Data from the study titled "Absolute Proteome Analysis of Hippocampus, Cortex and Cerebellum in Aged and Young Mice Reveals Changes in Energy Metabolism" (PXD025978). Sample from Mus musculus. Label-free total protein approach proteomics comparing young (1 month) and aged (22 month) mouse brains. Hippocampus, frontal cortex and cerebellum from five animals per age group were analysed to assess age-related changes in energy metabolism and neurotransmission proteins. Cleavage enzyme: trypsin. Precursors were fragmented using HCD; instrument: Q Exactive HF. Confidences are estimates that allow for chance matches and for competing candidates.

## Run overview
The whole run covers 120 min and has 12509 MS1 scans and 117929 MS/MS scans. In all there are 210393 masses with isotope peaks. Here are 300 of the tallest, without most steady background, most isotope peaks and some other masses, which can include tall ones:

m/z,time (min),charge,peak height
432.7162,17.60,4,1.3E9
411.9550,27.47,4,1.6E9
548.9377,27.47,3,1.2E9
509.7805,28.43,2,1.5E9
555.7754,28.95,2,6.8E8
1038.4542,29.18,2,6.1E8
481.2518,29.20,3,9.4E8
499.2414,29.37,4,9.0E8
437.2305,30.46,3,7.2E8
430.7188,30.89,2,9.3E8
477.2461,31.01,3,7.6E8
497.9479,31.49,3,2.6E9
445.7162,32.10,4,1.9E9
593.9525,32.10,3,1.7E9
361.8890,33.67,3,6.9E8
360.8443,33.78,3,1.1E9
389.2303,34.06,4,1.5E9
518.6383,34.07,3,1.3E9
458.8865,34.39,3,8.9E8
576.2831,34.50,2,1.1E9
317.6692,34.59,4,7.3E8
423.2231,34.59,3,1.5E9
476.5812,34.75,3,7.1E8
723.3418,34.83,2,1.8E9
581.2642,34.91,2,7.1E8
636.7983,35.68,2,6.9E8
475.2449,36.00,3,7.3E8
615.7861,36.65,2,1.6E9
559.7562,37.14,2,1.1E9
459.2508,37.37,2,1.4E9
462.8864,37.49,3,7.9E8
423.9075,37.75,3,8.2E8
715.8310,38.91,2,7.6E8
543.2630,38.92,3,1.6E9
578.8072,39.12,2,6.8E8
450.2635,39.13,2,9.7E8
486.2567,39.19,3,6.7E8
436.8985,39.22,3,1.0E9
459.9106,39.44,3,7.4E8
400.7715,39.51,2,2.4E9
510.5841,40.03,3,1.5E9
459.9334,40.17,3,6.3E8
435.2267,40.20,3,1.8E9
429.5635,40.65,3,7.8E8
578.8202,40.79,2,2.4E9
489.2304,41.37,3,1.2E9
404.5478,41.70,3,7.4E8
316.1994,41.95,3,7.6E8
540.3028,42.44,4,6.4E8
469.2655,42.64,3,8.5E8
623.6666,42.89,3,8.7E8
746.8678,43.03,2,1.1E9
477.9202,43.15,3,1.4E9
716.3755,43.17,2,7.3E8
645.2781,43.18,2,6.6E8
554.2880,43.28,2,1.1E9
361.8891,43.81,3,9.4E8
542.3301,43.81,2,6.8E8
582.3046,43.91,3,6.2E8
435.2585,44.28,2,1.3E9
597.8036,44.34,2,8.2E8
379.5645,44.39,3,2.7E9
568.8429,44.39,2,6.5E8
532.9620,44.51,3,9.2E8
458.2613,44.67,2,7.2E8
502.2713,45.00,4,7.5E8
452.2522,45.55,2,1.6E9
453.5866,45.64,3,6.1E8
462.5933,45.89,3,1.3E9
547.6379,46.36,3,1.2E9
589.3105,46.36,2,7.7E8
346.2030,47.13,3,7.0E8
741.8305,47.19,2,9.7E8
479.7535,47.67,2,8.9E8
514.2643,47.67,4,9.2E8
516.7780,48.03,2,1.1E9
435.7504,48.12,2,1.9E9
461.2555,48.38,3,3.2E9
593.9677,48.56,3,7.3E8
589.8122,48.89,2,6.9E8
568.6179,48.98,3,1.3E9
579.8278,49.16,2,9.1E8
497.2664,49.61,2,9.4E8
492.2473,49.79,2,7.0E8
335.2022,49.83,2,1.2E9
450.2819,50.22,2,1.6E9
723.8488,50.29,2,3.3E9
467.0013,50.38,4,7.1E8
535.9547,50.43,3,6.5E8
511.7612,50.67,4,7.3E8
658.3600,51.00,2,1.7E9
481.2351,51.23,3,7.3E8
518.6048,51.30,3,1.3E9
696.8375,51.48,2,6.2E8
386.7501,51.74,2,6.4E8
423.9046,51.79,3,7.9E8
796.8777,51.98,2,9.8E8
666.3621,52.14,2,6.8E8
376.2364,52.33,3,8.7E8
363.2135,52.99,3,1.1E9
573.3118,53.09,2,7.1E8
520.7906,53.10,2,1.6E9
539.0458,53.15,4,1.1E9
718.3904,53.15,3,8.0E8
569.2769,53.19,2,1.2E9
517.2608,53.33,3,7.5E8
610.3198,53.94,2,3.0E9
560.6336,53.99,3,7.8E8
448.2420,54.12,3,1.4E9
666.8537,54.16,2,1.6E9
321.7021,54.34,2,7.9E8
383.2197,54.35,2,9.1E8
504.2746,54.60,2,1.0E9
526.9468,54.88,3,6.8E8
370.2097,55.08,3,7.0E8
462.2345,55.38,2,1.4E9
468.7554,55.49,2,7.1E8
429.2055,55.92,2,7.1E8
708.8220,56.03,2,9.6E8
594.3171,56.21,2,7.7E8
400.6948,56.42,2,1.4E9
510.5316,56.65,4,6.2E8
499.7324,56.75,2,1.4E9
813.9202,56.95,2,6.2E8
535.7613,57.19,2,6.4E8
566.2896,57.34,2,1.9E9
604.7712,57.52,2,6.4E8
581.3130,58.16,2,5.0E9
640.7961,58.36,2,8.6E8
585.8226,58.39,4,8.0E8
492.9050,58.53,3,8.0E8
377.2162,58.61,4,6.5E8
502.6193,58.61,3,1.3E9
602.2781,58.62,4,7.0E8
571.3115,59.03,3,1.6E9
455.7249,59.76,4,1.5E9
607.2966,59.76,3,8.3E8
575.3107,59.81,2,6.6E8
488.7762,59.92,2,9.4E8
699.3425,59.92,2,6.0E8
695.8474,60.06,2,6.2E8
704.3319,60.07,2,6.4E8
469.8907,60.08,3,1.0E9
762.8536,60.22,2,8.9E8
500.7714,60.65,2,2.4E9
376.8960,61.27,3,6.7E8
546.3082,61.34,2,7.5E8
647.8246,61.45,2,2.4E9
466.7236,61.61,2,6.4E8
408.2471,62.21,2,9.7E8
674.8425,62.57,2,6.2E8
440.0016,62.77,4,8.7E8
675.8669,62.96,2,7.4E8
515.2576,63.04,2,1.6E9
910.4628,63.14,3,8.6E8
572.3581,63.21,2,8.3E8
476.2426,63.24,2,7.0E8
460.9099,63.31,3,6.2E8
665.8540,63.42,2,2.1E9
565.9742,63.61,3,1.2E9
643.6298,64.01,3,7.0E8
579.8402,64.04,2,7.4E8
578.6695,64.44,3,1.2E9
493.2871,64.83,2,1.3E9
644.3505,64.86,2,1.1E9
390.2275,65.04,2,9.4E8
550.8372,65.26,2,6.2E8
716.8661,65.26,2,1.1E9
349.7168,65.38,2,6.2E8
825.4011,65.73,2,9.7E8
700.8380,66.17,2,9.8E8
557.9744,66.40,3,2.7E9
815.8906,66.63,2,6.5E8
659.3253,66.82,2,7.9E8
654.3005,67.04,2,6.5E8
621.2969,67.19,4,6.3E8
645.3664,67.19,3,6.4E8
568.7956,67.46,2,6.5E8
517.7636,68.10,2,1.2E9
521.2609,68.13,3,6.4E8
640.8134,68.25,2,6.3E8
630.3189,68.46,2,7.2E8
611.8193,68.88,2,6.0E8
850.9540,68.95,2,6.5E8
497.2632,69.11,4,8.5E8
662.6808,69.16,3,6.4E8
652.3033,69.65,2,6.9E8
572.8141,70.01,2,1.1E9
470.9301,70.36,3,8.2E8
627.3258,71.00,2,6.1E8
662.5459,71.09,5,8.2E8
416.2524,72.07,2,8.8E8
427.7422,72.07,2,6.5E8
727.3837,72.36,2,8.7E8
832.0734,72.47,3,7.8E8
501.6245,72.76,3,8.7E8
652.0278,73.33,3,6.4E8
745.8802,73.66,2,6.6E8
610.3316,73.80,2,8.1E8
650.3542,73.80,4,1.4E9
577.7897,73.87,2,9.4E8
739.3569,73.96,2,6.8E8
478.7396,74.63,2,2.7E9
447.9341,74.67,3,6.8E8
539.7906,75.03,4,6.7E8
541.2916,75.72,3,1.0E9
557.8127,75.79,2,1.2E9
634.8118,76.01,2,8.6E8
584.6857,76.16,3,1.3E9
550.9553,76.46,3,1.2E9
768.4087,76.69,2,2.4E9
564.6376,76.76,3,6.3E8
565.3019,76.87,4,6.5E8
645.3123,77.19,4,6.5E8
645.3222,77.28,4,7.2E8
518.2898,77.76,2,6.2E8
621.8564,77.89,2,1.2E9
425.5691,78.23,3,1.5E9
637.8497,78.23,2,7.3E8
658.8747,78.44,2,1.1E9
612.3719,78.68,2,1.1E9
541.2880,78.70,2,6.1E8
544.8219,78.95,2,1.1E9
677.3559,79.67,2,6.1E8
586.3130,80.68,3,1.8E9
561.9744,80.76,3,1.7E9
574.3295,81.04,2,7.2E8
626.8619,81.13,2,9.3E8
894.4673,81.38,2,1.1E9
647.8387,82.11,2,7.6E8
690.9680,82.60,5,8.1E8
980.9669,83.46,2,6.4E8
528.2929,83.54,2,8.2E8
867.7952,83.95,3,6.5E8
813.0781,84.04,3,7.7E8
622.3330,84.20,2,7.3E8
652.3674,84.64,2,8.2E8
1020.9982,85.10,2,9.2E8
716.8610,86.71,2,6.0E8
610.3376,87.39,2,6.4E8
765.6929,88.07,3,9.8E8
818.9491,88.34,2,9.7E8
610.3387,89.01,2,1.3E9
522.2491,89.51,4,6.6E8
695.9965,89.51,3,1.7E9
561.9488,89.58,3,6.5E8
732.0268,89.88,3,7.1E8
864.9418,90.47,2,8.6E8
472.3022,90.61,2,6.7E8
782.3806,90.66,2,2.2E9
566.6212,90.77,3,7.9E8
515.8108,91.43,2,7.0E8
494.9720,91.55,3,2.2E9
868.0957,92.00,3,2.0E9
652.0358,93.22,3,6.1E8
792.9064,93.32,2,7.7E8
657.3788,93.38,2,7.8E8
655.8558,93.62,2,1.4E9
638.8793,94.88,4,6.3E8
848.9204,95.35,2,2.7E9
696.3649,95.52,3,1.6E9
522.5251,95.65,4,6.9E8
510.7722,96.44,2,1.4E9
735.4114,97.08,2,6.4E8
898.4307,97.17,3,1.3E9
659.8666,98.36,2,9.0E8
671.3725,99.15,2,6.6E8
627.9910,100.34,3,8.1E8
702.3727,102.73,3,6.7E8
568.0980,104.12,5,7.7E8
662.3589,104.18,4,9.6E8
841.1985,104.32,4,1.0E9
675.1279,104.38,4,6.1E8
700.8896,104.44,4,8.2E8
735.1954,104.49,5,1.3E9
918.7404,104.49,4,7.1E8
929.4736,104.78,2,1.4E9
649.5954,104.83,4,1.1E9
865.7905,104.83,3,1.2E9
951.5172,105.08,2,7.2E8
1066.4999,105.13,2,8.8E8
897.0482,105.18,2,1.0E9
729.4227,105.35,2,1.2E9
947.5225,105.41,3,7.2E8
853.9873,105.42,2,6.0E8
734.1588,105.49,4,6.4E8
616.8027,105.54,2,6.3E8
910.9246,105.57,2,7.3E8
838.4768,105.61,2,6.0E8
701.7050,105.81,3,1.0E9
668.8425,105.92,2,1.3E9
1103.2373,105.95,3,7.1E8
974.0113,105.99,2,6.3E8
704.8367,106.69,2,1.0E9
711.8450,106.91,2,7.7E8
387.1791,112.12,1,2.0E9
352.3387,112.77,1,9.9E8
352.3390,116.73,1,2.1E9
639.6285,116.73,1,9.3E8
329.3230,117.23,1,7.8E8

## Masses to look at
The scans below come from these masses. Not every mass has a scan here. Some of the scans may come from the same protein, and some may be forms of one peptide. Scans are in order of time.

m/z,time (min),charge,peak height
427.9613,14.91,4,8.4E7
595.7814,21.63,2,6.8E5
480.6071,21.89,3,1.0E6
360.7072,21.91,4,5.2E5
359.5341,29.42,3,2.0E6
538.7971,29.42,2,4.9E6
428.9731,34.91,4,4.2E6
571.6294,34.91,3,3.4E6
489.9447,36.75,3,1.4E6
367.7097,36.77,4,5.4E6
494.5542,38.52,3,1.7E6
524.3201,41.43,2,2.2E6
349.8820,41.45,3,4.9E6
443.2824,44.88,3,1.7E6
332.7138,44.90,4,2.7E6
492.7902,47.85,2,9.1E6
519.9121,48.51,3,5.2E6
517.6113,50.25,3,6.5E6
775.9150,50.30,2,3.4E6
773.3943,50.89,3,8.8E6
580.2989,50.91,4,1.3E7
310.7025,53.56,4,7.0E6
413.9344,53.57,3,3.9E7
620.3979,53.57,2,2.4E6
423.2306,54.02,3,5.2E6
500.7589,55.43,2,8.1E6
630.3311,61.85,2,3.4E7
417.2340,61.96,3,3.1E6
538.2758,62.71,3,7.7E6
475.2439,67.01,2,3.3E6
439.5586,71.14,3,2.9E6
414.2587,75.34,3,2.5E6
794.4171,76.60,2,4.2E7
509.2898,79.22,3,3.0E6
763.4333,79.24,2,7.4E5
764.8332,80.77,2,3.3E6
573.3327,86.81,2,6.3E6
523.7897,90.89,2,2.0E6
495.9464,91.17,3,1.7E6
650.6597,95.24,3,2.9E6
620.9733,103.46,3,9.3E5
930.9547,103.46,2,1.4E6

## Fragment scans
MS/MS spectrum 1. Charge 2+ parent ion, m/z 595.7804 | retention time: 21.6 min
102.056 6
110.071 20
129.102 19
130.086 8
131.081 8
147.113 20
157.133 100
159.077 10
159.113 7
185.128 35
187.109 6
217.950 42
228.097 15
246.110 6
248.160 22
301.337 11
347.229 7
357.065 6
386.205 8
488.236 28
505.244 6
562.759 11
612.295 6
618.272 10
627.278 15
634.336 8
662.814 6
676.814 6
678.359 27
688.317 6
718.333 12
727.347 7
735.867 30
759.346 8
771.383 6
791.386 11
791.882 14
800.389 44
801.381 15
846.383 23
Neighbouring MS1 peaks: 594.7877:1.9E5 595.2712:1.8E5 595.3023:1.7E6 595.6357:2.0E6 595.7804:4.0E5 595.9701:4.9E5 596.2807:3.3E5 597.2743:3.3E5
Proposed peptide: SASVSAAEPEDK
Est. probability: 99%
From: Intermembrane lipid transfer protein VPS13A (Vps13a, Q5H8C4)
Matched peaks: b_9 = 800.389, y_4 = 488.236, y_8 = 846.383, y_1 = 147.113, y_1-H2O = 129.102, b_3-H2O = 228.097, b_2 = 159.077, y_7 = 759.346, y_1-NH3 = 130.086, a_2 = 131.081, imm. E = 102.056, b_3 = 246.110, y_6 = 688.317

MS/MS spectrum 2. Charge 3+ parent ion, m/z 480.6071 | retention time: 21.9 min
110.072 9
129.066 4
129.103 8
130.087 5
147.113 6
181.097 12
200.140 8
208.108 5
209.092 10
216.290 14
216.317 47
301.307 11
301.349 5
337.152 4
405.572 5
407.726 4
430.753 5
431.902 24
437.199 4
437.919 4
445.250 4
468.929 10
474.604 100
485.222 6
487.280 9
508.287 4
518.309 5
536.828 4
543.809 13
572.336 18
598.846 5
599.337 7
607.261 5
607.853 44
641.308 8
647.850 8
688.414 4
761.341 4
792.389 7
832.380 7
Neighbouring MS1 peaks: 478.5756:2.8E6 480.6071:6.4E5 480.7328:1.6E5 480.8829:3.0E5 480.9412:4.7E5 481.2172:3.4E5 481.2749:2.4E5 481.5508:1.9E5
Proposed peptide: QPAGLREGITRGGK
Est. probability: 90%
From: Intermembrane lipid transfer protein VPS13A (Vps13a, Q5H8C4)
Matched peaks: precursor-H2O^3 = 474.604, y_12^2 = 607.853, y_11^2 = 572.336, b_2-NH3 = 209.092, y_9^2 = 487.280, y_1-H2O = 129.103, y_12-NH3^2 = 599.337, y_1 = 147.113, b_2-H2O = 208.108, y_12^3 = 405.572, y_5 = 518.309, y_1-NH3 = 130.087, y_12-H2O^2 = 598.846, b_4-NH3 = 337.152, internal AG = 129.066, y_7 = 688.414

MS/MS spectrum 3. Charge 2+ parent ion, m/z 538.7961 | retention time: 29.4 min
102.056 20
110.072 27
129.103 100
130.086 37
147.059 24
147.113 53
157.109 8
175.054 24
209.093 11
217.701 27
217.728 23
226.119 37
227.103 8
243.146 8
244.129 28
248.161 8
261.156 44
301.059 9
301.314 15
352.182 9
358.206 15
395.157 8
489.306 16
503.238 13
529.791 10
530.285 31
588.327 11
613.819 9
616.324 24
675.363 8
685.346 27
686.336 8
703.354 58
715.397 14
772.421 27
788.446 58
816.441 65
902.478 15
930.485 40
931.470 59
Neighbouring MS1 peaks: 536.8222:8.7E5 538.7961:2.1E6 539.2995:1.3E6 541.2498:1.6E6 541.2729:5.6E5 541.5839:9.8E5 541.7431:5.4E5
Proposed peptide: RMQSLSLNK
Est. probability: 99%
From: 28 kDa heat- and acid-stable phosphoprotein (Pdap1, Q3UHX2)
Matched peaks: y_1-H2O = 129.103, b_7 = 816.441, a_7 = 788.446, b_6 = 703.354, y_1 = 147.113, y_2 = 261.156, b_8 = 930.485, y_1-NH3 = 130.086, precursor-NH3^2 = 530.285, y_2-NH3 = 244.129, y_7-NH3 = 772.421, b_6-H2O = 685.346, b_5 = 616.324, y_8-H2O = 902.478, b_4 = 503.238, a_5 = 588.327, precursor-H2O^2 = 529.791, b_6^2 = 352.182, a_6 = 675.363, b_6-NH3 = 686.336, y_2-H2O = 243.146

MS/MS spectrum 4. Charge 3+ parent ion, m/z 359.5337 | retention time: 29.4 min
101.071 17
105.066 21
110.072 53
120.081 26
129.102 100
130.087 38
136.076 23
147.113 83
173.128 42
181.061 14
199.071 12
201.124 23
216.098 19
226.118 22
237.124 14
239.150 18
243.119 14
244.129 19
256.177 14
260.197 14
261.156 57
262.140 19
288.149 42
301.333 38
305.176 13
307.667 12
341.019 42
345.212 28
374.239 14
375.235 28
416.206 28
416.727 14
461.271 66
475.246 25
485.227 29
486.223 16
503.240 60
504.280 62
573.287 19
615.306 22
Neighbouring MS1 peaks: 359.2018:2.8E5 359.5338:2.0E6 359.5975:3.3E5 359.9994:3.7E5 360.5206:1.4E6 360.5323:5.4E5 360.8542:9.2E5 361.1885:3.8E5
The same neutral mass as scan 3, in a different charge state and at about the same time. Shared peaks include that scan's b_4, y_1 and y_2.
Proposed peptide: RMQSLSLNK
Est. probability: 99%
From: 28 kDa heat- and acid-stable phosphoprotein (Pdap1, Q3UHX2)
Matched peaks: y_1-H2O = 129.102, y_1 = 147.113, y_4 = 461.271, b_4 = 503.240, y_2 = 261.156, b_2 = 288.149, y_1-NH3 = 130.087, b_4-H2O = 485.227, b_3 = 416.206, a_4 = 475.246, y_2-NH3 = 244.129, imm. Q = 101.071, y_3 = 374.239, b_4-H2O^2 = 243.119

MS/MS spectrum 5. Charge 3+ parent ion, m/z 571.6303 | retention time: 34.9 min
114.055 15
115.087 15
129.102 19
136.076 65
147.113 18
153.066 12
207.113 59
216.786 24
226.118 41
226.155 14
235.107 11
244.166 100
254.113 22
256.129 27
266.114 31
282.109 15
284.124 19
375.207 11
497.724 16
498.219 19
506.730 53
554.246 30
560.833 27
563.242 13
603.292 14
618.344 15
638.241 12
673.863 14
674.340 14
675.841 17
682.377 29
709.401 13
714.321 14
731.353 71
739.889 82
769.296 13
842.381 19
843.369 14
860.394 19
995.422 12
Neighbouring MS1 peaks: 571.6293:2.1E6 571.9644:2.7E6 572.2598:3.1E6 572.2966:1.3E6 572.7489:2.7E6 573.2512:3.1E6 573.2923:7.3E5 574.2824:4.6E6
Proposed peptide: AYDQDARLAYGSRVK
Est. probability: 90%
From: Teneurin-4 (Tenm4, Q3UHK6)
Matched peaks: y_13^2 = 739.889, imm. Y = 136.076, a_2 = 207.113, y_12^2 = 682.377, y_10^2 = 560.833, y_1-H2O = 129.102, y_1 = 147.113, y_11^2 = 618.344, y_12-NH3^2 = 673.863, y_6 = 709.401, b_2 = 235.107

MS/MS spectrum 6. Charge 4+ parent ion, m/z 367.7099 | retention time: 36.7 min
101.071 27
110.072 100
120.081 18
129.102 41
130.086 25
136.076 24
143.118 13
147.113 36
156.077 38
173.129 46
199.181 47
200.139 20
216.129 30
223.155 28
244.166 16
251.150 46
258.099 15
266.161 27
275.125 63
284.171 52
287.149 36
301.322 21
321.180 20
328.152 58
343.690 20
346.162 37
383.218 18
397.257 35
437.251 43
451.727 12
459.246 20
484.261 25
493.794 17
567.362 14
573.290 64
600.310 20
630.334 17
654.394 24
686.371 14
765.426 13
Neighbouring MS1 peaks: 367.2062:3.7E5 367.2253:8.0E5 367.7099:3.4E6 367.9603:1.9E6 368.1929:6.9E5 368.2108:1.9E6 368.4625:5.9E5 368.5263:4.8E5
Proposed peptide: HHALNIQSGILHK
Est. probability: 99%
From: Teneurin-4 (Tenm4, Q3UHK6)
Matched peaks: imm. H = 110.072, b_5 = 573.290, b_2 = 275.125, b_3-H2O = 328.152, y_2 = 284.171, internal LH = 251.150, y_1-H2O = 129.102, b_3 = 346.162, y_1 = 147.113, b_5^2 = 287.149, y_3 = 397.257, internal LH-CO = 223.155, y_2-H2O = 266.161, imm. Q = 101.071, y_1-NH3 = 130.086, y_6 = 654.394, b_4 = 459.246, b_6^2 = 343.690, y_7-NH3^2 = 383.218, y_5 = 567.362, b_6 = 686.371, y_7-NH3 = 765.426

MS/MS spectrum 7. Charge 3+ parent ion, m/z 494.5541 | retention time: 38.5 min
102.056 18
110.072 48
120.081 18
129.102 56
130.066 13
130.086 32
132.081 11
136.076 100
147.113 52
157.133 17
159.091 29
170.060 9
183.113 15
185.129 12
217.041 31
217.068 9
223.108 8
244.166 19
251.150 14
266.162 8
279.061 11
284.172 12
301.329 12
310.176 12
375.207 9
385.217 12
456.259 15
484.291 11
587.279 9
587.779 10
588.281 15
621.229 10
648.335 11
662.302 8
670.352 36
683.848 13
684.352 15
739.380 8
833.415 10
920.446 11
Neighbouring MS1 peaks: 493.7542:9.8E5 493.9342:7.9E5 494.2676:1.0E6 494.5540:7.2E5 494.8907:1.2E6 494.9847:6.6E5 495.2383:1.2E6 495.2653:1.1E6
Proposed peptide: WSCGQSYGEVTHK
Est. probability: 99%
From: Intermembrane lipid transfer protein VPS13A (Vps13a, Q5H8C4)
Matched peaks: imm. Y = 136.076, y_1-H2O = 129.102, y_1 = 147.113, imm. H = 110.072, y_6 = 670.352, y_1-NH3 = 130.086, imm. W = 159.091, imm. E = 102.056, y_3 = 385.217, y_2 = 284.172, y_8 = 920.446, y_4 = 484.291, y_7 = 833.415, y_2-H2O = 266.162

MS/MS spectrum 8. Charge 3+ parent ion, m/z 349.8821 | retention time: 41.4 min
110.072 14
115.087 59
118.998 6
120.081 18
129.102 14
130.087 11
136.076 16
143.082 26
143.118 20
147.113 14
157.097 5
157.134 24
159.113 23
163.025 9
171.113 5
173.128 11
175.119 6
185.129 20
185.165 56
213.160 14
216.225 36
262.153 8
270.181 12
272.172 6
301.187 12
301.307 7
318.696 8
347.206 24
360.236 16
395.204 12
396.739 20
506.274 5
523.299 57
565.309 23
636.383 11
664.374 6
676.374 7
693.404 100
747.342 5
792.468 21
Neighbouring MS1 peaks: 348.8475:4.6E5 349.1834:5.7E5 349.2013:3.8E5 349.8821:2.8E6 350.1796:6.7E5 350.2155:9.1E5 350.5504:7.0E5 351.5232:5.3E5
Proposed peptide: AALVGIYGRK
Est. probability: 99%
From: Teneurin-4 (Tenm4, Q3UHK6)
Matched peaks: y_6 = 693.404, a_2 = 115.087, y_4 = 523.299, internal LV-CO = 185.165, b_2 = 143.082, y_6^2 = 347.206, internal AL-CO = 157.134, y_7 = 792.468, internal AL = 185.129, internal GI-CO = 143.118, y_7^2 = 396.739, imm. Y = 136.076, y_3 = 360.236, internal LV = 213.160, y_1 = 147.113, y_1-H2O = 129.102, internal LVG = 270.181, y_1-NH3 = 130.087, y_5 = 636.383, y_5^2 = 318.696, y_4^2 = 262.153, y_6-NH3 = 676.374, internal VG = 157.097, y_4-NH3 = 506.274, internal GI = 171.113

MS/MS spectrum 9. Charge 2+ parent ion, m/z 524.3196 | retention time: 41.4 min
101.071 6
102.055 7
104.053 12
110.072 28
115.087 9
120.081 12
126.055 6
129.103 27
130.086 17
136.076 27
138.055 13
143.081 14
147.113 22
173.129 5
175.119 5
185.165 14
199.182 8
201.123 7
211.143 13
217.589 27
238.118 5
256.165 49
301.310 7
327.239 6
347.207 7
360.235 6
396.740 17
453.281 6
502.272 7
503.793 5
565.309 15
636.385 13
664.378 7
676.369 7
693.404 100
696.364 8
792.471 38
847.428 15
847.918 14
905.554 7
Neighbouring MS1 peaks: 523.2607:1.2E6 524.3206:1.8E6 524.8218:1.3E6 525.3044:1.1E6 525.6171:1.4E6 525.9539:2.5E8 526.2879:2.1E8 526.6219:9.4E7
Same neutral mass as scan 8, in a different charge state and at about the same time. Shared peaks include scan 8's b_2, y_1, y_3, y_5, y_6, y_6^2, y_7 and y_7^2.
Proposed peptide: AALVGIYGRK
Est. probability: 99%
From: Teneurin-4 (Tenm4, Q3UHK6)
Matched peaks: y_6 = 693.404, b_3 = 256.165, y_7 = 792.471, imm. Y = 136.076, y_1-H2O = 129.103, y_1 = 147.113, y_1-NH3 = 130.086, y_7^2 = 396.740, b_2 = 143.081, y_5 = 636.385, a_2 = 115.087, y_8 = 905.554, y_6^2 = 347.207, y_8^2 = 453.281, y_3 = 360.235

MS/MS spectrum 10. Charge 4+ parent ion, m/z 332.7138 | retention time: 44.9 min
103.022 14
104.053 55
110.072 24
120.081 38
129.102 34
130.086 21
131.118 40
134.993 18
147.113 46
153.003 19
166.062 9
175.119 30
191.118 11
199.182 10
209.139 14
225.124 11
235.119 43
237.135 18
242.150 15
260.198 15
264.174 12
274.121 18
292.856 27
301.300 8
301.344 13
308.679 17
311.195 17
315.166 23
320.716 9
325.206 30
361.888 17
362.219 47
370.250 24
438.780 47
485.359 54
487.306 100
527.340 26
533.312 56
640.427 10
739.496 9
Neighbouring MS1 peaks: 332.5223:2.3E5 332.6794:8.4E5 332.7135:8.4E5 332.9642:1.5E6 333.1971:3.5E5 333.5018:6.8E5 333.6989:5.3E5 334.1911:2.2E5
Proposed peptide: ILQPHVIPVRR
Est. probability: 98%
From: Intermembrane lipid transfer protein VPS13A (Vps13a, Q5H8C4)
Matched peaks: y_8^2 = 487.306, y_7^2 = 438.780, y_8^3 = 325.206, y_1 = 175.119, y_7^3 = 292.856, y_4 = 527.340, imm. H = 110.072, y_6^2 = 370.250, y_4^2 = 264.174, y_5 = 640.427, a_2 = 199.182, y_5^2 = 320.716, y_6 = 739.496

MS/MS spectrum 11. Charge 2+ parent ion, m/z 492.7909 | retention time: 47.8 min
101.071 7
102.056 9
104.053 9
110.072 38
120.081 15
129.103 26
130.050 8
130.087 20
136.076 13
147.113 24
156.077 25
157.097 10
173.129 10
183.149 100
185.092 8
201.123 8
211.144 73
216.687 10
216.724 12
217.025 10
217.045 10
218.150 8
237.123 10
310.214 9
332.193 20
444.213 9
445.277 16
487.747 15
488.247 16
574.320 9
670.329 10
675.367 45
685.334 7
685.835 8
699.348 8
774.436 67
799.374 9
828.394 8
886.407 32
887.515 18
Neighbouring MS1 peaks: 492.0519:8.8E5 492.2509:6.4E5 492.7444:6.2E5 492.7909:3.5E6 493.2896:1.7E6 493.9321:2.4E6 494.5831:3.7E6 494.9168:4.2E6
Proposed peptide: PLVTEINAK
Est. probability: 99%
From: Intermembrane lipid transfer protein VPS13A (Vps13a, Q5H8C4)
Matched peaks: a_2 = 183.149, b_2 = 211.144, y_7 = 774.436, y_6 = 675.367, y_1-H2O = 129.103, y_1 = 147.113, y_3 = 332.193, y_1-NH3 = 130.087, y_8 = 887.515, y_4 = 445.277, imm. E = 102.056, b_3 = 310.214, y_5 = 574.320, y_2 = 218.150, y_2-NH3 = 201.123

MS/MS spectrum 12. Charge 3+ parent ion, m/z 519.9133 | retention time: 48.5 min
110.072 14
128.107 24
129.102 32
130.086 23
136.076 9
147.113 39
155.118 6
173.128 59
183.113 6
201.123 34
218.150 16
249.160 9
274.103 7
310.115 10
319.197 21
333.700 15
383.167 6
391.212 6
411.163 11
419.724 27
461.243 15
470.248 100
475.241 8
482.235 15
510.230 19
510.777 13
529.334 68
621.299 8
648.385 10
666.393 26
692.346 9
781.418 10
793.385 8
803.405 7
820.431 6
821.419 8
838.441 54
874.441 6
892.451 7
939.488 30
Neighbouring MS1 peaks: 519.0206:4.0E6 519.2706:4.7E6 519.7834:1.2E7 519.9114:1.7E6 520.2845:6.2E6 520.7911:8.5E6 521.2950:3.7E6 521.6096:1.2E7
Proposed peptide: NDESLSMDYVRTK
Est. probability: 90%
From: Intermembrane lipid transfer protein VPS13A (Vps13a, Q5H8C4)
Matched peaks: y_1 = 147.113, y_1-H2O = 129.102, y_5 = 666.393, y_1-NH3 = 130.086, y_5^2 = 333.700, y_5-H2O = 648.385, y_6 = 781.418, imm. Y = 136.076, y_6^2 = 391.212

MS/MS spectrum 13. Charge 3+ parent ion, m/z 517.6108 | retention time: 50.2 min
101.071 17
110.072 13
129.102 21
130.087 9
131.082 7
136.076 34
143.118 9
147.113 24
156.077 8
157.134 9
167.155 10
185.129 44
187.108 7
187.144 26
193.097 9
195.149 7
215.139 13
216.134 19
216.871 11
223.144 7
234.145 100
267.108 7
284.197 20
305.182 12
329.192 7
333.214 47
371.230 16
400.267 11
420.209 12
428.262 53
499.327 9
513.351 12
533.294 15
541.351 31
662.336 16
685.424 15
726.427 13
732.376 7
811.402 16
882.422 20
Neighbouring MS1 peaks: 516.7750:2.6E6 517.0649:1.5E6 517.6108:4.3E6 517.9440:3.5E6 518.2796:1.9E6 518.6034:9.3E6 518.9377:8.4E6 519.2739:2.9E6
Proposed peptide: RTAVLQGYEIDASK
Est. probability: 99%
From: Teneurin-4 (Tenm4, Q3UHK6)
Matched peaks: y_2 = 234.145, b_4 = 428.262, imm. Y = 136.076, b_5 = 541.351, y_1 = 147.113, y_1-H2O = 129.102, y_8 = 882.422, internal AVL = 284.197, y_2-H2O = 216.134, imm. Q = 101.071, y_6 = 662.336, y_5 = 533.294, b_7 = 726.427, a_5 = 513.351, y_4 = 420.209, y_3 = 305.182, a_4 = 400.267, y_1-NH3 = 130.087, b_3 = 329.192

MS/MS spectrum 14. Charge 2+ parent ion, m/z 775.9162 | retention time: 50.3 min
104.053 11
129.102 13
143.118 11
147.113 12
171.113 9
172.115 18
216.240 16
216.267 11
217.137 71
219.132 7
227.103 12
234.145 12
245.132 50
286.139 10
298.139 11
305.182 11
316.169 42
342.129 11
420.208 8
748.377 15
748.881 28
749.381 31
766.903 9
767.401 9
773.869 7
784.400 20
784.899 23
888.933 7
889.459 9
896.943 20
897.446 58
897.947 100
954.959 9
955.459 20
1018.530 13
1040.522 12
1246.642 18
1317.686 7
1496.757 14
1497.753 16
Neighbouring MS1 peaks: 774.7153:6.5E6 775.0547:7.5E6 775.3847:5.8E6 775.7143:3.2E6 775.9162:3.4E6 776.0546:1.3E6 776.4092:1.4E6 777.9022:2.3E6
Same neutral mass as scan 13, in a different charge state and at about the same time. Shared peaks include scan 13's y_1, y_2, y_3 and y_4.
Proposed peptide: RTAVLQGYEIDASK
Est. probability: 90%
From: Teneurin-4 (Tenm4, Q3UHK6)
Matched peaks: b_11 = 1246.642, b_9 = 1018.530, y_1-H2O = 129.102, y_1 = 147.113, y_2 = 234.145, y_3 = 305.182, precursor-NH3^2 = 767.401, precursor-H2O^2 = 766.903, y_4 = 420.208, b_12 = 1317.686

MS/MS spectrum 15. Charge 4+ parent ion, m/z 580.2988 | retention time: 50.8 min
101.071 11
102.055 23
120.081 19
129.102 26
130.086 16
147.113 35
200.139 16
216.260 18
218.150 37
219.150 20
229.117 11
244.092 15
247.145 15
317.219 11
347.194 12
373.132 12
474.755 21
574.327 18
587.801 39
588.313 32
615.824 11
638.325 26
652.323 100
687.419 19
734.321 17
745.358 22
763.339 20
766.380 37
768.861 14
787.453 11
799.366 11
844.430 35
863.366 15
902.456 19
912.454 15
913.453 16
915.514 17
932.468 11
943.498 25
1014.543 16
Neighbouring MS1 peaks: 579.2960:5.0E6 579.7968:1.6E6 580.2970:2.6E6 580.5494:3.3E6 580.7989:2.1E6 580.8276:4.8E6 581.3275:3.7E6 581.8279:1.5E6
Proposed peptide: GRVRQYTSPEEIDAQLQAEK
Est. probability: 90%
From: 28 kDa heat- and acid-stable phosphoprotein (Pdap1, Q3UHX2)
Matched peaks: b_11^2 = 652.323, b_10^2 = 587.801, b_13^2 = 766.380, y_1 = 147.113, y_1-H2O = 129.102, imm. E = 102.055, b_8^2 = 474.755, y_8 = 902.456, y_1-NH3 = 130.086, y_3 = 347.194, imm. Q = 101.071

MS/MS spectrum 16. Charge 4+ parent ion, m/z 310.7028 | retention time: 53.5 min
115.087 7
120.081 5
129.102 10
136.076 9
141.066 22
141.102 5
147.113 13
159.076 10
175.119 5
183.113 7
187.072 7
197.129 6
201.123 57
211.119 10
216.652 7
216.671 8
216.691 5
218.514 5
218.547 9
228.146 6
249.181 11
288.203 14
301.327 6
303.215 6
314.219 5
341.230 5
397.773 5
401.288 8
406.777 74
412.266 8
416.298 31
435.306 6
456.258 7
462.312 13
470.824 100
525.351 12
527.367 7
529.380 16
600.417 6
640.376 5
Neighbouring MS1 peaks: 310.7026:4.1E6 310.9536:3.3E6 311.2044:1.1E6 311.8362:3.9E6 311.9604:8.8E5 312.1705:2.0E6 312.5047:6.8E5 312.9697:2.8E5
Proposed peptide: ADLARLAIIRK
Est. probability: 99%
From: 28 kDa heat- and acid-stable phosphoprotein (Pdap1, Q3UHX2)
Matched peaks: y_8^2 = 470.824, y_3 = 416.298, y_4 = 529.380, y_8-NH3^2 = 462.312, y_1 = 147.113, a_2 = 159.076, y_1-H2O = 129.102, internal ARLA = 412.266, y_9^2 = 527.367, b_2 = 187.072, internal DLAR = 456.258, y_7^2 = 435.306, y_5 = 600.417, internal AR = 228.146, y_2 = 303.215, internal LAR = 341.230, y_8^3 = 314.219, b_6 = 640.376

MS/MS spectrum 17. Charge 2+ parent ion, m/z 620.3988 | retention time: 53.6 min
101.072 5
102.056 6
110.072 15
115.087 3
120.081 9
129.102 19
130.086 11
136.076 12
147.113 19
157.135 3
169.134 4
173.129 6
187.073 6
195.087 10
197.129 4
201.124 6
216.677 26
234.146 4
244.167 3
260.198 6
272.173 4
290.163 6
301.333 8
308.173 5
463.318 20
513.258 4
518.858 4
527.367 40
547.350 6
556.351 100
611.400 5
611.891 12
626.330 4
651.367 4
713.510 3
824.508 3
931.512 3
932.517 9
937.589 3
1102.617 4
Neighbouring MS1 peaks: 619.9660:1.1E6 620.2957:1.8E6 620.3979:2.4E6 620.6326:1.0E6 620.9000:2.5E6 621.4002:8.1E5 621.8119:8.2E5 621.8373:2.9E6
Same neutral mass as scan 16, at another charge and at about the same time. Shared peaks include that scan's b_2, y_1 and y_9^2.
Proposed peptide: ADLARLAIIRK
Est. probability: 99%
From: 28 kDa heat- and acid-stable phosphoprotein (Pdap1, Q3UHX2)
Matched peaks: y_9^2 = 527.367, y_1-H2O = 129.102, y_1 = 147.113, precursor-NH3^2 = 611.891, y_1-NH3 = 130.086, b_2 = 187.073, b_10^2 = 547.350, precursor-H2O^2 = 611.400, y_9-NH3^2 = 518.858, b_8 = 824.508, b_9 = 937.589, y_6 = 713.510

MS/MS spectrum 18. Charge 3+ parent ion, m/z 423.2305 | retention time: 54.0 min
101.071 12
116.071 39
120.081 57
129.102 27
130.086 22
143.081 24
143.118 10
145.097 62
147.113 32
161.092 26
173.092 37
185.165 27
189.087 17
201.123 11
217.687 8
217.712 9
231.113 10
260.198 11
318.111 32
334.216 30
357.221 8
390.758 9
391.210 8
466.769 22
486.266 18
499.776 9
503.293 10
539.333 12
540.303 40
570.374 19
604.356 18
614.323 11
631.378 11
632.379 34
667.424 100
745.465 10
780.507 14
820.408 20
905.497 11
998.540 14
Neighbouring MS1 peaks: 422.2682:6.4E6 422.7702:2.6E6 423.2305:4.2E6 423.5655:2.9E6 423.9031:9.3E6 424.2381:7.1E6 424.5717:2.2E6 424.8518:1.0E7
Proposed peptide: STFSRPAFNLK
Est. probability: 90%
From: Teneurin-4 (Tenm4, Q3UHK6)
Matched peaks: imm. F = 120.081, y_9^2 = 540.303, y_1 = 147.113, y_1-H2O = 129.102, a_2 = 161.092, y_1-NH3 = 130.086, y_8^2 = 466.769, b_2 = 189.087, y_2 = 260.198, internal FSR = 391.210
Probably co-isolated: TAVCDIPPRGLK [z=3] - b_2 = 173.092, y_5 = 570.374, y_6 = 667.424, y_7 = 780.507, y_9 = 998.540

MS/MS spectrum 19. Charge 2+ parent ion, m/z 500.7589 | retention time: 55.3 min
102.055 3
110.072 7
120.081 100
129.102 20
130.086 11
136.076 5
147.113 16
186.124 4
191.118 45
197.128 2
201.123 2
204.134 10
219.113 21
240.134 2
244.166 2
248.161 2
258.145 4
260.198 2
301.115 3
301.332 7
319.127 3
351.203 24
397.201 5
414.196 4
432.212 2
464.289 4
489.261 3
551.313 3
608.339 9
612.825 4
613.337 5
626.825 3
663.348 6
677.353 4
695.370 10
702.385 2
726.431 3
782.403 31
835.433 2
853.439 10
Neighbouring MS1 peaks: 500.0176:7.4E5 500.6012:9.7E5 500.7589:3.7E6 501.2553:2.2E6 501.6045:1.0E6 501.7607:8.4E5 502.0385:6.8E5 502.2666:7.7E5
Proposed peptide: FASSGSIFGK
Est. probability: 99%
From: Teneurin-4 (Tenm4, Q3UHK6)
Matched peaks: imm. F = 120.081, a_2 = 191.118, y_8 = 782.403, y_3 = 351.203, b_2 = 219.113, y_1-H2O = 129.102, y_1 = 147.113, y_1-NH3 = 130.086, y_9 = 853.439, y_2 = 204.134, y_7 = 695.370, y_6 = 608.339, internal GSI = 258.145, y_2-H2O = 186.124, y_4 = 464.289, internal SSGS = 319.127, y_5 = 551.313, y_9-H2O = 835.433, internal GSI-H2O = 240.134, internal SI = 201.123

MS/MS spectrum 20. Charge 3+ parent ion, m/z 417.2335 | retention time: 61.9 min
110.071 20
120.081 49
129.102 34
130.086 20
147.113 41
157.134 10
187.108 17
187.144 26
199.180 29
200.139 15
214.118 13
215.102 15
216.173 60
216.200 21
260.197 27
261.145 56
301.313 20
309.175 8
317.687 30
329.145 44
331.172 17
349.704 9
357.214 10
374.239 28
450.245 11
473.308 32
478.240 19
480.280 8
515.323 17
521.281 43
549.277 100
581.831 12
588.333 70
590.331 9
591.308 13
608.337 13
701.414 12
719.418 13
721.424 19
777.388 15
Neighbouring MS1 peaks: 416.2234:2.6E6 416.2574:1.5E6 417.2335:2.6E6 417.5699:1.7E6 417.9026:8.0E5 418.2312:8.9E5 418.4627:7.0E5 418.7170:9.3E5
Proposed peptide: SSRFALDVNIK
Est. probability: 99%
From: Intermembrane lipid transfer protein VPS13A (Vps13a, Q5H8C4)
Matched peaks: b_5 = 549.277, y_5 = 588.333, imm. F = 120.081, internal DVN = 329.145, a_5 = 521.281, y_1 = 147.113, y_1-H2O = 129.102, y_4 = 473.308, y_3 = 374.239, y_2 = 260.197, y_1-NH3 = 130.086, b_4 = 478.240, b_3 = 331.172, internal DV-CO = 187.108, b_7 = 777.388, internal DV = 215.102, internal VN = 214.118, y_6 = 701.414, y_10^2 = 581.831, a_4 = 450.245, y_3-NH3 = 357.214

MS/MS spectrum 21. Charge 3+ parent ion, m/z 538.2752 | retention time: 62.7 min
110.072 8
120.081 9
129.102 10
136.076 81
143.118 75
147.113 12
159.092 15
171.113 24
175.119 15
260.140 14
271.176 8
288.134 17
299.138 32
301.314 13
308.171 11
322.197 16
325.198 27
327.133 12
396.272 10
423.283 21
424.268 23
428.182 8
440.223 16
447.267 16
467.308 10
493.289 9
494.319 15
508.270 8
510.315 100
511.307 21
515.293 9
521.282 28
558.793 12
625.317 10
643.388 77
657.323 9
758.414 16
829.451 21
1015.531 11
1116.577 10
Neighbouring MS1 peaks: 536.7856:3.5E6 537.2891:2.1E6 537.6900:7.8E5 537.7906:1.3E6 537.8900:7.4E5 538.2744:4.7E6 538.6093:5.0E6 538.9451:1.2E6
Proposed peptide: AVYYTWADPVGSRK
Est. probability: 99%
From: Intermembrane lipid transfer protein VPS13A (Vps13a, Q5H8C4)
Matched peaks: imm. Y = 136.076, y_6 = 643.388, a_2 = 143.118, internal YY-CO = 299.138, b_2 = 171.113, y_8 = 829.451, internal TW = 288.134, y_7 = 758.414, y_6^2 = 322.197, y_4 = 447.267, imm. W = 159.092, internal TW-CO = 260.140, y_1 = 147.113, internal YY = 327.133, y_10^2 = 558.793, y_9 = 1015.531, y_1-H2O = 129.102, y_10 = 1116.577, internal YYT = 428.182, y_9^2 = 508.270

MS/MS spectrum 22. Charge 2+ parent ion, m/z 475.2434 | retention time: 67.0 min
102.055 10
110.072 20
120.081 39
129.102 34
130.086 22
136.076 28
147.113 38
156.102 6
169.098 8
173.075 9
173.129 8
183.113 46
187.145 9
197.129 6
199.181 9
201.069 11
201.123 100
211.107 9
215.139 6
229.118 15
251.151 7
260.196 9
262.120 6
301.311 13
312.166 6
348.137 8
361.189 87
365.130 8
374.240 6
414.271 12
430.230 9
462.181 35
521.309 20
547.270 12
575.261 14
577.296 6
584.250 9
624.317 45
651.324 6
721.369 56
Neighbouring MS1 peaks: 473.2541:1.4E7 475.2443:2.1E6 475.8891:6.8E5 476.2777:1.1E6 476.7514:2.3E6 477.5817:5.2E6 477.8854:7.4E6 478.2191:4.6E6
Proposed peptide: EVPCFNIK
Est. probability: 99%
From: Intermembrane lipid transfer protein VPS13A (Vps13a, Q5H8C4)
Matched peaks: a_2 = 201.123, y_6^2 = 361.189, y_6 = 721.369, y_5 = 624.317, imm. F = 120.081, y_1 = 147.113, internal PCFN = 462.181, y_1-H2O = 129.102, y_1-NH3 = 130.086, y_4 = 521.309, b_2 = 229.118, internal PCFNI = 575.261, internal PC = 201.069, a_1 = 102.055, internal PC-CO = 173.075, y_2 = 260.196, b_2-H2O = 211.107, internal PCF = 348.137, internal CFN = 365.130, internal FN = 262.120, y_3 = 374.240, internal VP = 197.129

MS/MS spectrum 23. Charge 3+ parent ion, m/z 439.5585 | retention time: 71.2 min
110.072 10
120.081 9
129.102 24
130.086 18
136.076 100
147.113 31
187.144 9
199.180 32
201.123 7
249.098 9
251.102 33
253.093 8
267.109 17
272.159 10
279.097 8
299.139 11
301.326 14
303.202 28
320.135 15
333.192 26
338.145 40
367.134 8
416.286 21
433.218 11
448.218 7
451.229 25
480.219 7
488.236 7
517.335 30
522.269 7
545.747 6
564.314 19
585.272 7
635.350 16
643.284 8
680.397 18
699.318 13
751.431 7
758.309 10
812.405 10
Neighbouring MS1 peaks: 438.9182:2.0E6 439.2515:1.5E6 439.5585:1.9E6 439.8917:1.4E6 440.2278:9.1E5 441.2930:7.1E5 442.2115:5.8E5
Proposed peptide: LLDYLNHDWK
Est. probability: 99%
From: Intermembrane lipid transfer protein VPS13A (Vps13a, Q5H8C4)
Matched peaks: imm. Y = 136.076, a_2 = 199.180, y_1 = 147.113, y_2 = 333.192, y_1-H2O = 129.102, y_1-NH3 = 130.086, y_5 = 699.318, imm. H = 110.072, y_6 = 812.405, internal NHD = 367.134, internal LNHD = 480.219, y_4 = 585.272, y_7^2 = 488.236, y_3 = 448.218, y_8^2 = 545.747
Probably co-isolated: EHALLAYTLGVK [z=3] - b_2 = 267.109, y_3 = 303.202, b_3 = 338.145, y_4 = 416.286, b_4 = 451.229, y_5 = 517.335, b_5 = 564.314, b_6 = 635.350, y_6 = 680.397, y_7 = 751.431

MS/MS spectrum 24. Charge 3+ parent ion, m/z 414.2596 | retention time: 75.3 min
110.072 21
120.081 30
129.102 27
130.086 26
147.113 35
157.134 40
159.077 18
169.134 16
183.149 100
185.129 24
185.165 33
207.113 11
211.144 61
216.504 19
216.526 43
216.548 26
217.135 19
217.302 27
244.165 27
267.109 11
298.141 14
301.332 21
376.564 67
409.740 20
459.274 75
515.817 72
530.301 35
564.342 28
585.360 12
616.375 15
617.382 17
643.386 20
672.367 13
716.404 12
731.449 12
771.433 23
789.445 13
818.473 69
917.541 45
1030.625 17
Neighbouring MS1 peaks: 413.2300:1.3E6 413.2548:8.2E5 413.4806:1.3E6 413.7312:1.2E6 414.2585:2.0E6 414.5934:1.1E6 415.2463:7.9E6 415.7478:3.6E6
Proposed peptide: LPLVSLRISDK
Est. probability: 99%
From: Intermembrane lipid transfer protein VPS13A (Vps13a, Q5H8C4)
Matched peaks: a_2 = 183.149, y_8^2 = 459.274, y_9^2 = 515.817, y_7 = 818.473, y_10^3 = 376.564, b_2 = 211.144, y_8 = 917.541, y_1 = 147.113, y_10^2 = 564.342, y_1-H2O = 129.102, y_1-NH3 = 130.086, y_7^2 = 409.740, y_9 = 1030.625

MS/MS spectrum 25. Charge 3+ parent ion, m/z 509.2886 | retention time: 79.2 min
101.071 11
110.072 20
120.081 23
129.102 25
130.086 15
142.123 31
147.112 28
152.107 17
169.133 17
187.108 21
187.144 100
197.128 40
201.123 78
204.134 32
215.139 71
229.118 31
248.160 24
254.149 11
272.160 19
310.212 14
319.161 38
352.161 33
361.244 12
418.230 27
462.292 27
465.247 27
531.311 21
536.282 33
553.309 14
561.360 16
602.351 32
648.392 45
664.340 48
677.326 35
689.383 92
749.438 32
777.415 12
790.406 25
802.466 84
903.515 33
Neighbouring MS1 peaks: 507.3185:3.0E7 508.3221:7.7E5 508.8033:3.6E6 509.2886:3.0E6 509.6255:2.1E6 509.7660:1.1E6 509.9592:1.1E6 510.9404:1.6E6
Proposed peptide: DVHLAQLTSVTLTK
Est. probability: 99%
From: Intermembrane lipid transfer protein VPS13A (Vps13a, Q5H8C4)
Matched peaks: b_6 = 664.340, y_6 = 648.392, b_5 = 536.282, b_3 = 352.161, y_7 = 749.438, y_1 = 147.112, y_4 = 462.292, b_4 = 465.247, y_1-H2O = 129.102, y_2 = 248.160, y_10^2 = 531.311, a_2 = 187.108, imm. H = 110.072, y_5 = 561.360, y_1-NH3 = 130.086, y_3 = 361.244, imm. Q = 101.071
Probably co-isolated: LTLSALVDGK [z=2] - y_2 = 204.134, b_2 = 215.139, y_3 = 319.161, y_4 = 418.230, y_6 = 602.351, y_7 = 689.383, y_8 = 802.466, y_9 = 903.515

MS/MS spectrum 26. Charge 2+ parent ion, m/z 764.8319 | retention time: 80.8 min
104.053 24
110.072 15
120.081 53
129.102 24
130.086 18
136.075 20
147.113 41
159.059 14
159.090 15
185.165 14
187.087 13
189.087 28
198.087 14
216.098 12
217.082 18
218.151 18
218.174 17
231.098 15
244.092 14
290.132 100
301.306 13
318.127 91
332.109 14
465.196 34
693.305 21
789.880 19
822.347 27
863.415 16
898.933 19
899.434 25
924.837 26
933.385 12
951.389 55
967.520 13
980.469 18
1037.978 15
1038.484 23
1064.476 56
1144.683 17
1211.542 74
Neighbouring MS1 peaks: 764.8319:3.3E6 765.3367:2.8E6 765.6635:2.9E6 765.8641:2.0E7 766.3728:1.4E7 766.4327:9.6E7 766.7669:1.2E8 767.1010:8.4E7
Proposed peptide: MWFLEESNESEK
Est. probability: 99%
From: Intermembrane lipid transfer protein VPS13A (Vps13a, Q5H8C4)
Matched peaks: a_2 = 290.132, b_2 = 318.127, y_10 = 1211.542, y_9 = 1064.476, y_8 = 951.389, imm. F = 120.081, y_1 = 147.113, b_3 = 465.196, internal ES-CO = 189.087, y_7 = 822.347, y_1-H2O = 129.102, imm. M = 104.053, y_6 = 693.305, y_1-NH3 = 130.086, internal ES = 217.082, imm. W = 159.090, internal NE = 244.092, y_8-H2O = 933.385, internal NE-CO = 216.098

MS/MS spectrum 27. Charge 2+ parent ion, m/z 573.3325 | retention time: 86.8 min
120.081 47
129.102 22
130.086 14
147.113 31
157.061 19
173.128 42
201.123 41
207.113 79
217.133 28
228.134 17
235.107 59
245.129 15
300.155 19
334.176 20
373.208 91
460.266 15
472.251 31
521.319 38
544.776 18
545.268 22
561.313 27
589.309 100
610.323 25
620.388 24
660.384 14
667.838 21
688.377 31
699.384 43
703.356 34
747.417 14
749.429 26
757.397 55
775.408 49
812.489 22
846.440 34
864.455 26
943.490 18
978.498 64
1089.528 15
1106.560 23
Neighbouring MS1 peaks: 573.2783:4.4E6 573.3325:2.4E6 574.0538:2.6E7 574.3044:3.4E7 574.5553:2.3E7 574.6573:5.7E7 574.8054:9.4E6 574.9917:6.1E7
Proposed peptide: SFVINIVPEK
Est. probability: 99%
From: Intermembrane lipid transfer protein VPS13A (Vps13a, Q5H8C4)
Matched peaks: y_3 = 373.208, a_2 = 207.113, b_2 = 235.107, imm. F = 120.081, y_1 = 147.113, y_7 = 812.489, y_1-H2O = 129.102, b_3 = 334.176, y_1-NH3 = 130.086
Probably co-isolated: GRVFEVSLADLQNDEVAFRK [z=4] - b_4 = 460.266, y_4 = 521.319, b_5 = 589.309, y_5 = 620.388, b_6 = 688.377, y_6 = 749.429, b_7 = 775.408, y_7 = 864.455, y_8 = 978.498, y_9 = 1106.560

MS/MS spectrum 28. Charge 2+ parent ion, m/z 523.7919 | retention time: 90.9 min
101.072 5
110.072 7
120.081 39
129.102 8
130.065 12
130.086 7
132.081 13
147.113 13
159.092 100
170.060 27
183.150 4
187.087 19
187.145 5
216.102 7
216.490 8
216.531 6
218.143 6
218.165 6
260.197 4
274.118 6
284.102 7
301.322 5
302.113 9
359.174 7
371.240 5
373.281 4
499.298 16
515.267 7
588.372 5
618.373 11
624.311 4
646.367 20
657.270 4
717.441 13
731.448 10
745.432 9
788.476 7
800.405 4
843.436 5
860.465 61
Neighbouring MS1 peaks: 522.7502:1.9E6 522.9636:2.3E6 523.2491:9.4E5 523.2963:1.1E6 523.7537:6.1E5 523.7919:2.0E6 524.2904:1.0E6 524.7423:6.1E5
Proposed peptide: WEMNILIK
Est. probability: 90%
From: Intermembrane lipid transfer protein VPS13A (Vps13a, Q5H8C4)
Matched peaks: imm. W = 159.092, y_1 = 147.113, y_6 = 731.448, y_1-H2O = 129.102, y_1-NH3 = 130.086, precursor-NH3^2 = 515.267, internal MNI = 359.174, b_5-NH3 = 657.270, y_3 = 373.281, y_2 = 260.197

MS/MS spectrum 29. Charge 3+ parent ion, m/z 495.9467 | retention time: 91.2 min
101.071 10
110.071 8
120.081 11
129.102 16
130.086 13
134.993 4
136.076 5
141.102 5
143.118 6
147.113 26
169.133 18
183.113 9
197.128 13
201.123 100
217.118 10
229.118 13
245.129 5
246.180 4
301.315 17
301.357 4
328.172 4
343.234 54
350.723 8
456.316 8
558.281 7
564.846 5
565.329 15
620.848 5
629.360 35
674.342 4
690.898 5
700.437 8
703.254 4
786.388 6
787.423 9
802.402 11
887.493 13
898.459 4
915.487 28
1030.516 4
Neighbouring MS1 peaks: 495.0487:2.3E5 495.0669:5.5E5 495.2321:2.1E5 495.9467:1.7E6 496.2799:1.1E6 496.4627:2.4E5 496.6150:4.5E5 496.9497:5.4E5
Proposed peptide: DLQVRACPFLPVK
Est. probability: 99%
From: Intermembrane lipid transfer protein VPS13A (Vps13a, Q5H8C4)
Matched peaks: a_2 = 201.123, y_3 = 343.234, y_11^2 = 629.360, y_1 = 147.113, internal PV-CO = 169.133, y_1-H2O = 129.102, y_10^2 = 565.329, internal PV = 197.128, b_2 = 229.118, y_1-NH3 = 130.086, imm. F = 120.081, imm. Q = 101.071, y_6 = 700.437, y_4 = 456.316, y_6^2 = 350.723, b_7 = 786.388, y_11-NH3^2 = 620.848, internal PF = 245.129, y_2 = 246.180, b_9 = 1030.516

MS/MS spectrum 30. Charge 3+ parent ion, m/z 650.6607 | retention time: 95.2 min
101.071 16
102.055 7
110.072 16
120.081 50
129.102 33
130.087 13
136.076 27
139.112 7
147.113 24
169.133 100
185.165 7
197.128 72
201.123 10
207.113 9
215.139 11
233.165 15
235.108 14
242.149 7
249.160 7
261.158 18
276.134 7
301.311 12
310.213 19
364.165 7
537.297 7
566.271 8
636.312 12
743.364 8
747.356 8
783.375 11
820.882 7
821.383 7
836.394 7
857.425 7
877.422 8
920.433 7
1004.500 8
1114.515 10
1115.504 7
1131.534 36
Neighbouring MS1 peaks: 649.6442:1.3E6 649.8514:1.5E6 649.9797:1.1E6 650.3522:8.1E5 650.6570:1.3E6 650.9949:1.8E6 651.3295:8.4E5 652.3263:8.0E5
Proposed peptide: PVLFSFQPNHFFNNNK
Est. probability: 99%
From: Intermembrane lipid transfer protein VPS13A (Vps13a, Q5H8C4)
Matched peaks: a_2 = 169.133, b_2 = 197.128, imm. F = 120.081, y_9 = 1131.534, y_1-H2O = 129.102, y_1 = 147.113, b_3 = 310.213, y_2 = 261.158, imm. Q = 101.071, imm. H = 110.072, internal FS = 235.108, y_1-NH3 = 130.087, y_5 = 636.312, y_6 = 783.375, y_9-NH3 = 1114.515, internal FS-CO = 207.113, y_9^2 = 566.271, y_12^2 = 747.356, y_14^2 = 877.422, y_13^2 isotope = 821.383, internal FQ = 276.134, b_14-H2O^2 = 836.394, y_7 = 920.433, y_13^2 = 820.882

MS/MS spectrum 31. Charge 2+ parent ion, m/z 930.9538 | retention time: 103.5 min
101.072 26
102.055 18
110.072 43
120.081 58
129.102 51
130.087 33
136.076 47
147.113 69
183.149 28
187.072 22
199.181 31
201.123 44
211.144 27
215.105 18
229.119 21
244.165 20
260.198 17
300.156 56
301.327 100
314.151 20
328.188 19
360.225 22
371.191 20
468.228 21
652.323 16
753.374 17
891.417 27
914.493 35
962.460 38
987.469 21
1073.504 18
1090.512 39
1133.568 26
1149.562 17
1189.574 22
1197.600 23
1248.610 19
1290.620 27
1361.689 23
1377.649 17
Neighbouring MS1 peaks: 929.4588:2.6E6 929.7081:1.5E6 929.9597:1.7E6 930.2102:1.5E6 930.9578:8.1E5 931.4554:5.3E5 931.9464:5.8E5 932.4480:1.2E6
Proposed peptide: DALAEATVQAAEMAADGVK
Est. probability: 99%
From: Intermembrane lipid transfer protein VPS13A (Vps13a, Q5H8C4)
Matched peaks: y_1 = 147.113, b_3 = 300.156, y_1-H2O = 129.102, y_11 = 1090.512, y_10 = 962.460, y_1-NH3 = 130.087, y_13 = 1290.620, y_9 = 891.417, imm. Q = 101.072, y_14 = 1361.689, y_12 = 1189.574, b_2 = 187.072, b_4 = 371.191, imm. E = 102.055, y_11-NH3 = 1073.504, b_8-H2O = 753.374

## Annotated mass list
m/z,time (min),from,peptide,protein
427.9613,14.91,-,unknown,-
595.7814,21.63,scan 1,SASVSAAEPEDK,Vps13a
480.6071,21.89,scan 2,QPAGLREGITRGGK,Vps13a
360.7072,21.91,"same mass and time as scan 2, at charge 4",QPAGLREGITRGGK,Vps13a
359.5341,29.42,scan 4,RMQSLSLNK,Pdap1
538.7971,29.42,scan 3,RMQSLSLNK,Pdap1
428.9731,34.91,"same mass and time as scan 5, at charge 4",AYDQDARLAYGSRVK,Tenm4
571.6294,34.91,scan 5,AYDQDARLAYGSRVK,Tenm4
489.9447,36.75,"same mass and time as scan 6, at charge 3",HHALNIQSGILHK,Tenm4
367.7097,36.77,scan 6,HHALNIQSGILHK,Tenm4
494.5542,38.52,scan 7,WSCGQSYGEVTHK,Vps13a
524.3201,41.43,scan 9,AALVGIYGRK,Tenm4
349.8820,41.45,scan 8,AALVGIYGRK,Tenm4
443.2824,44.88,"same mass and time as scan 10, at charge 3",ILQPHVIPVRR,Vps13a
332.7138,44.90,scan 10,ILQPHVIPVRR,Vps13a
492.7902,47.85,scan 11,PLVTEINAK,Vps13a
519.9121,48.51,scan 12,NDESLSMDYVRTK,Vps13a
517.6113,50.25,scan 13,RTAVLQGYEIDASK,Tenm4
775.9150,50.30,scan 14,RTAVLQGYEIDASK,Tenm4
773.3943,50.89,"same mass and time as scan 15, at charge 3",GRVRQYTSPEEIDAQLQAEK,Pdap1
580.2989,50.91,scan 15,GRVRQYTSPEEIDAQLQAEK,Pdap1
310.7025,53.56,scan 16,ADLARLAIIRK,Pdap1
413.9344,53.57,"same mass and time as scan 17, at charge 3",ADLARLAIIRK,Pdap1
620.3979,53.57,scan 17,ADLARLAIIRK,Pdap1
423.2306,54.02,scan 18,STFSRPAFNLK,Tenm4
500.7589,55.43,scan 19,FASSGSIFGK,Tenm4
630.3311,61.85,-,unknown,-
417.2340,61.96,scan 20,SSRFALDVNIK,Vps13a
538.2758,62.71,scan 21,AVYYTWADPVGSRK,Vps13a
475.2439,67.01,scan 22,EVPCFNIK,Vps13a
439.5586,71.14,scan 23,LLDYLNHDWK,Vps13a
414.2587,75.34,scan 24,LPLVSLRISDK,Vps13a
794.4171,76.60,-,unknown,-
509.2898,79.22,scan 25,DVHLAQLTSVTLTK,Vps13a
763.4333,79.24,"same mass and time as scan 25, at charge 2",DVHLAQLTSVTLTK,Vps13a
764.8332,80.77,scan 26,MWFLEESNESEK,Vps13a
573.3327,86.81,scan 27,SFVINIVPEK,Vps13a
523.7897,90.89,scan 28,WEMNILIK,Vps13a
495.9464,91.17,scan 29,DLQVRACPFLPVK,Vps13a
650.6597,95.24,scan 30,PVLFSFQPNHFFNNNK,Vps13a
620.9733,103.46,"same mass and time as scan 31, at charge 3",DALAEATVQAAEMAADGVK,Vps13a
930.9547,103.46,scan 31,DALAEATVQAAEMAADGVK,Vps13a

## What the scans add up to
- Scans 1, 2, 7, 10, 11, 12, 20, 21, 22, 23, 24, 25, 26, 27, 28, 29, 30 and 31: 18 peptides of Intermembrane lipid transfer protein VPS13A (Vps13a, Q5H8C4). These scans cover residues 608-621, 768-778, 1017-1028, 1084-1092, 1176-1194, 1200-1210, 1302-1309, 1545-1552, 1595-1607, 1690-1701, 1904-1916, 2069-2078, 2150-2159, 2236-2251, 2437-2450, 2453-2465, 2606-2616 and 2944-2957 of its 3166 residues.
- Scans 3, 4, 15, 16 and 17: 3 peptides of 28 kDa heat- and acid-stable phosphoprotein (Pdap1, Q3UHX2). These scans cover residues 12-31, 138-148 and 173-181 of its 181 residues.
- Scans 5, 6, 8, 9, 13, 14, 18 and 19: 6 peptides of Teneurin-4 (Tenm4, Q3UHK6). These scans cover residues 47-61, 321-331, 475-484, 1156-1169, 1178-1190 and 2561-2570 of its 2771 residues.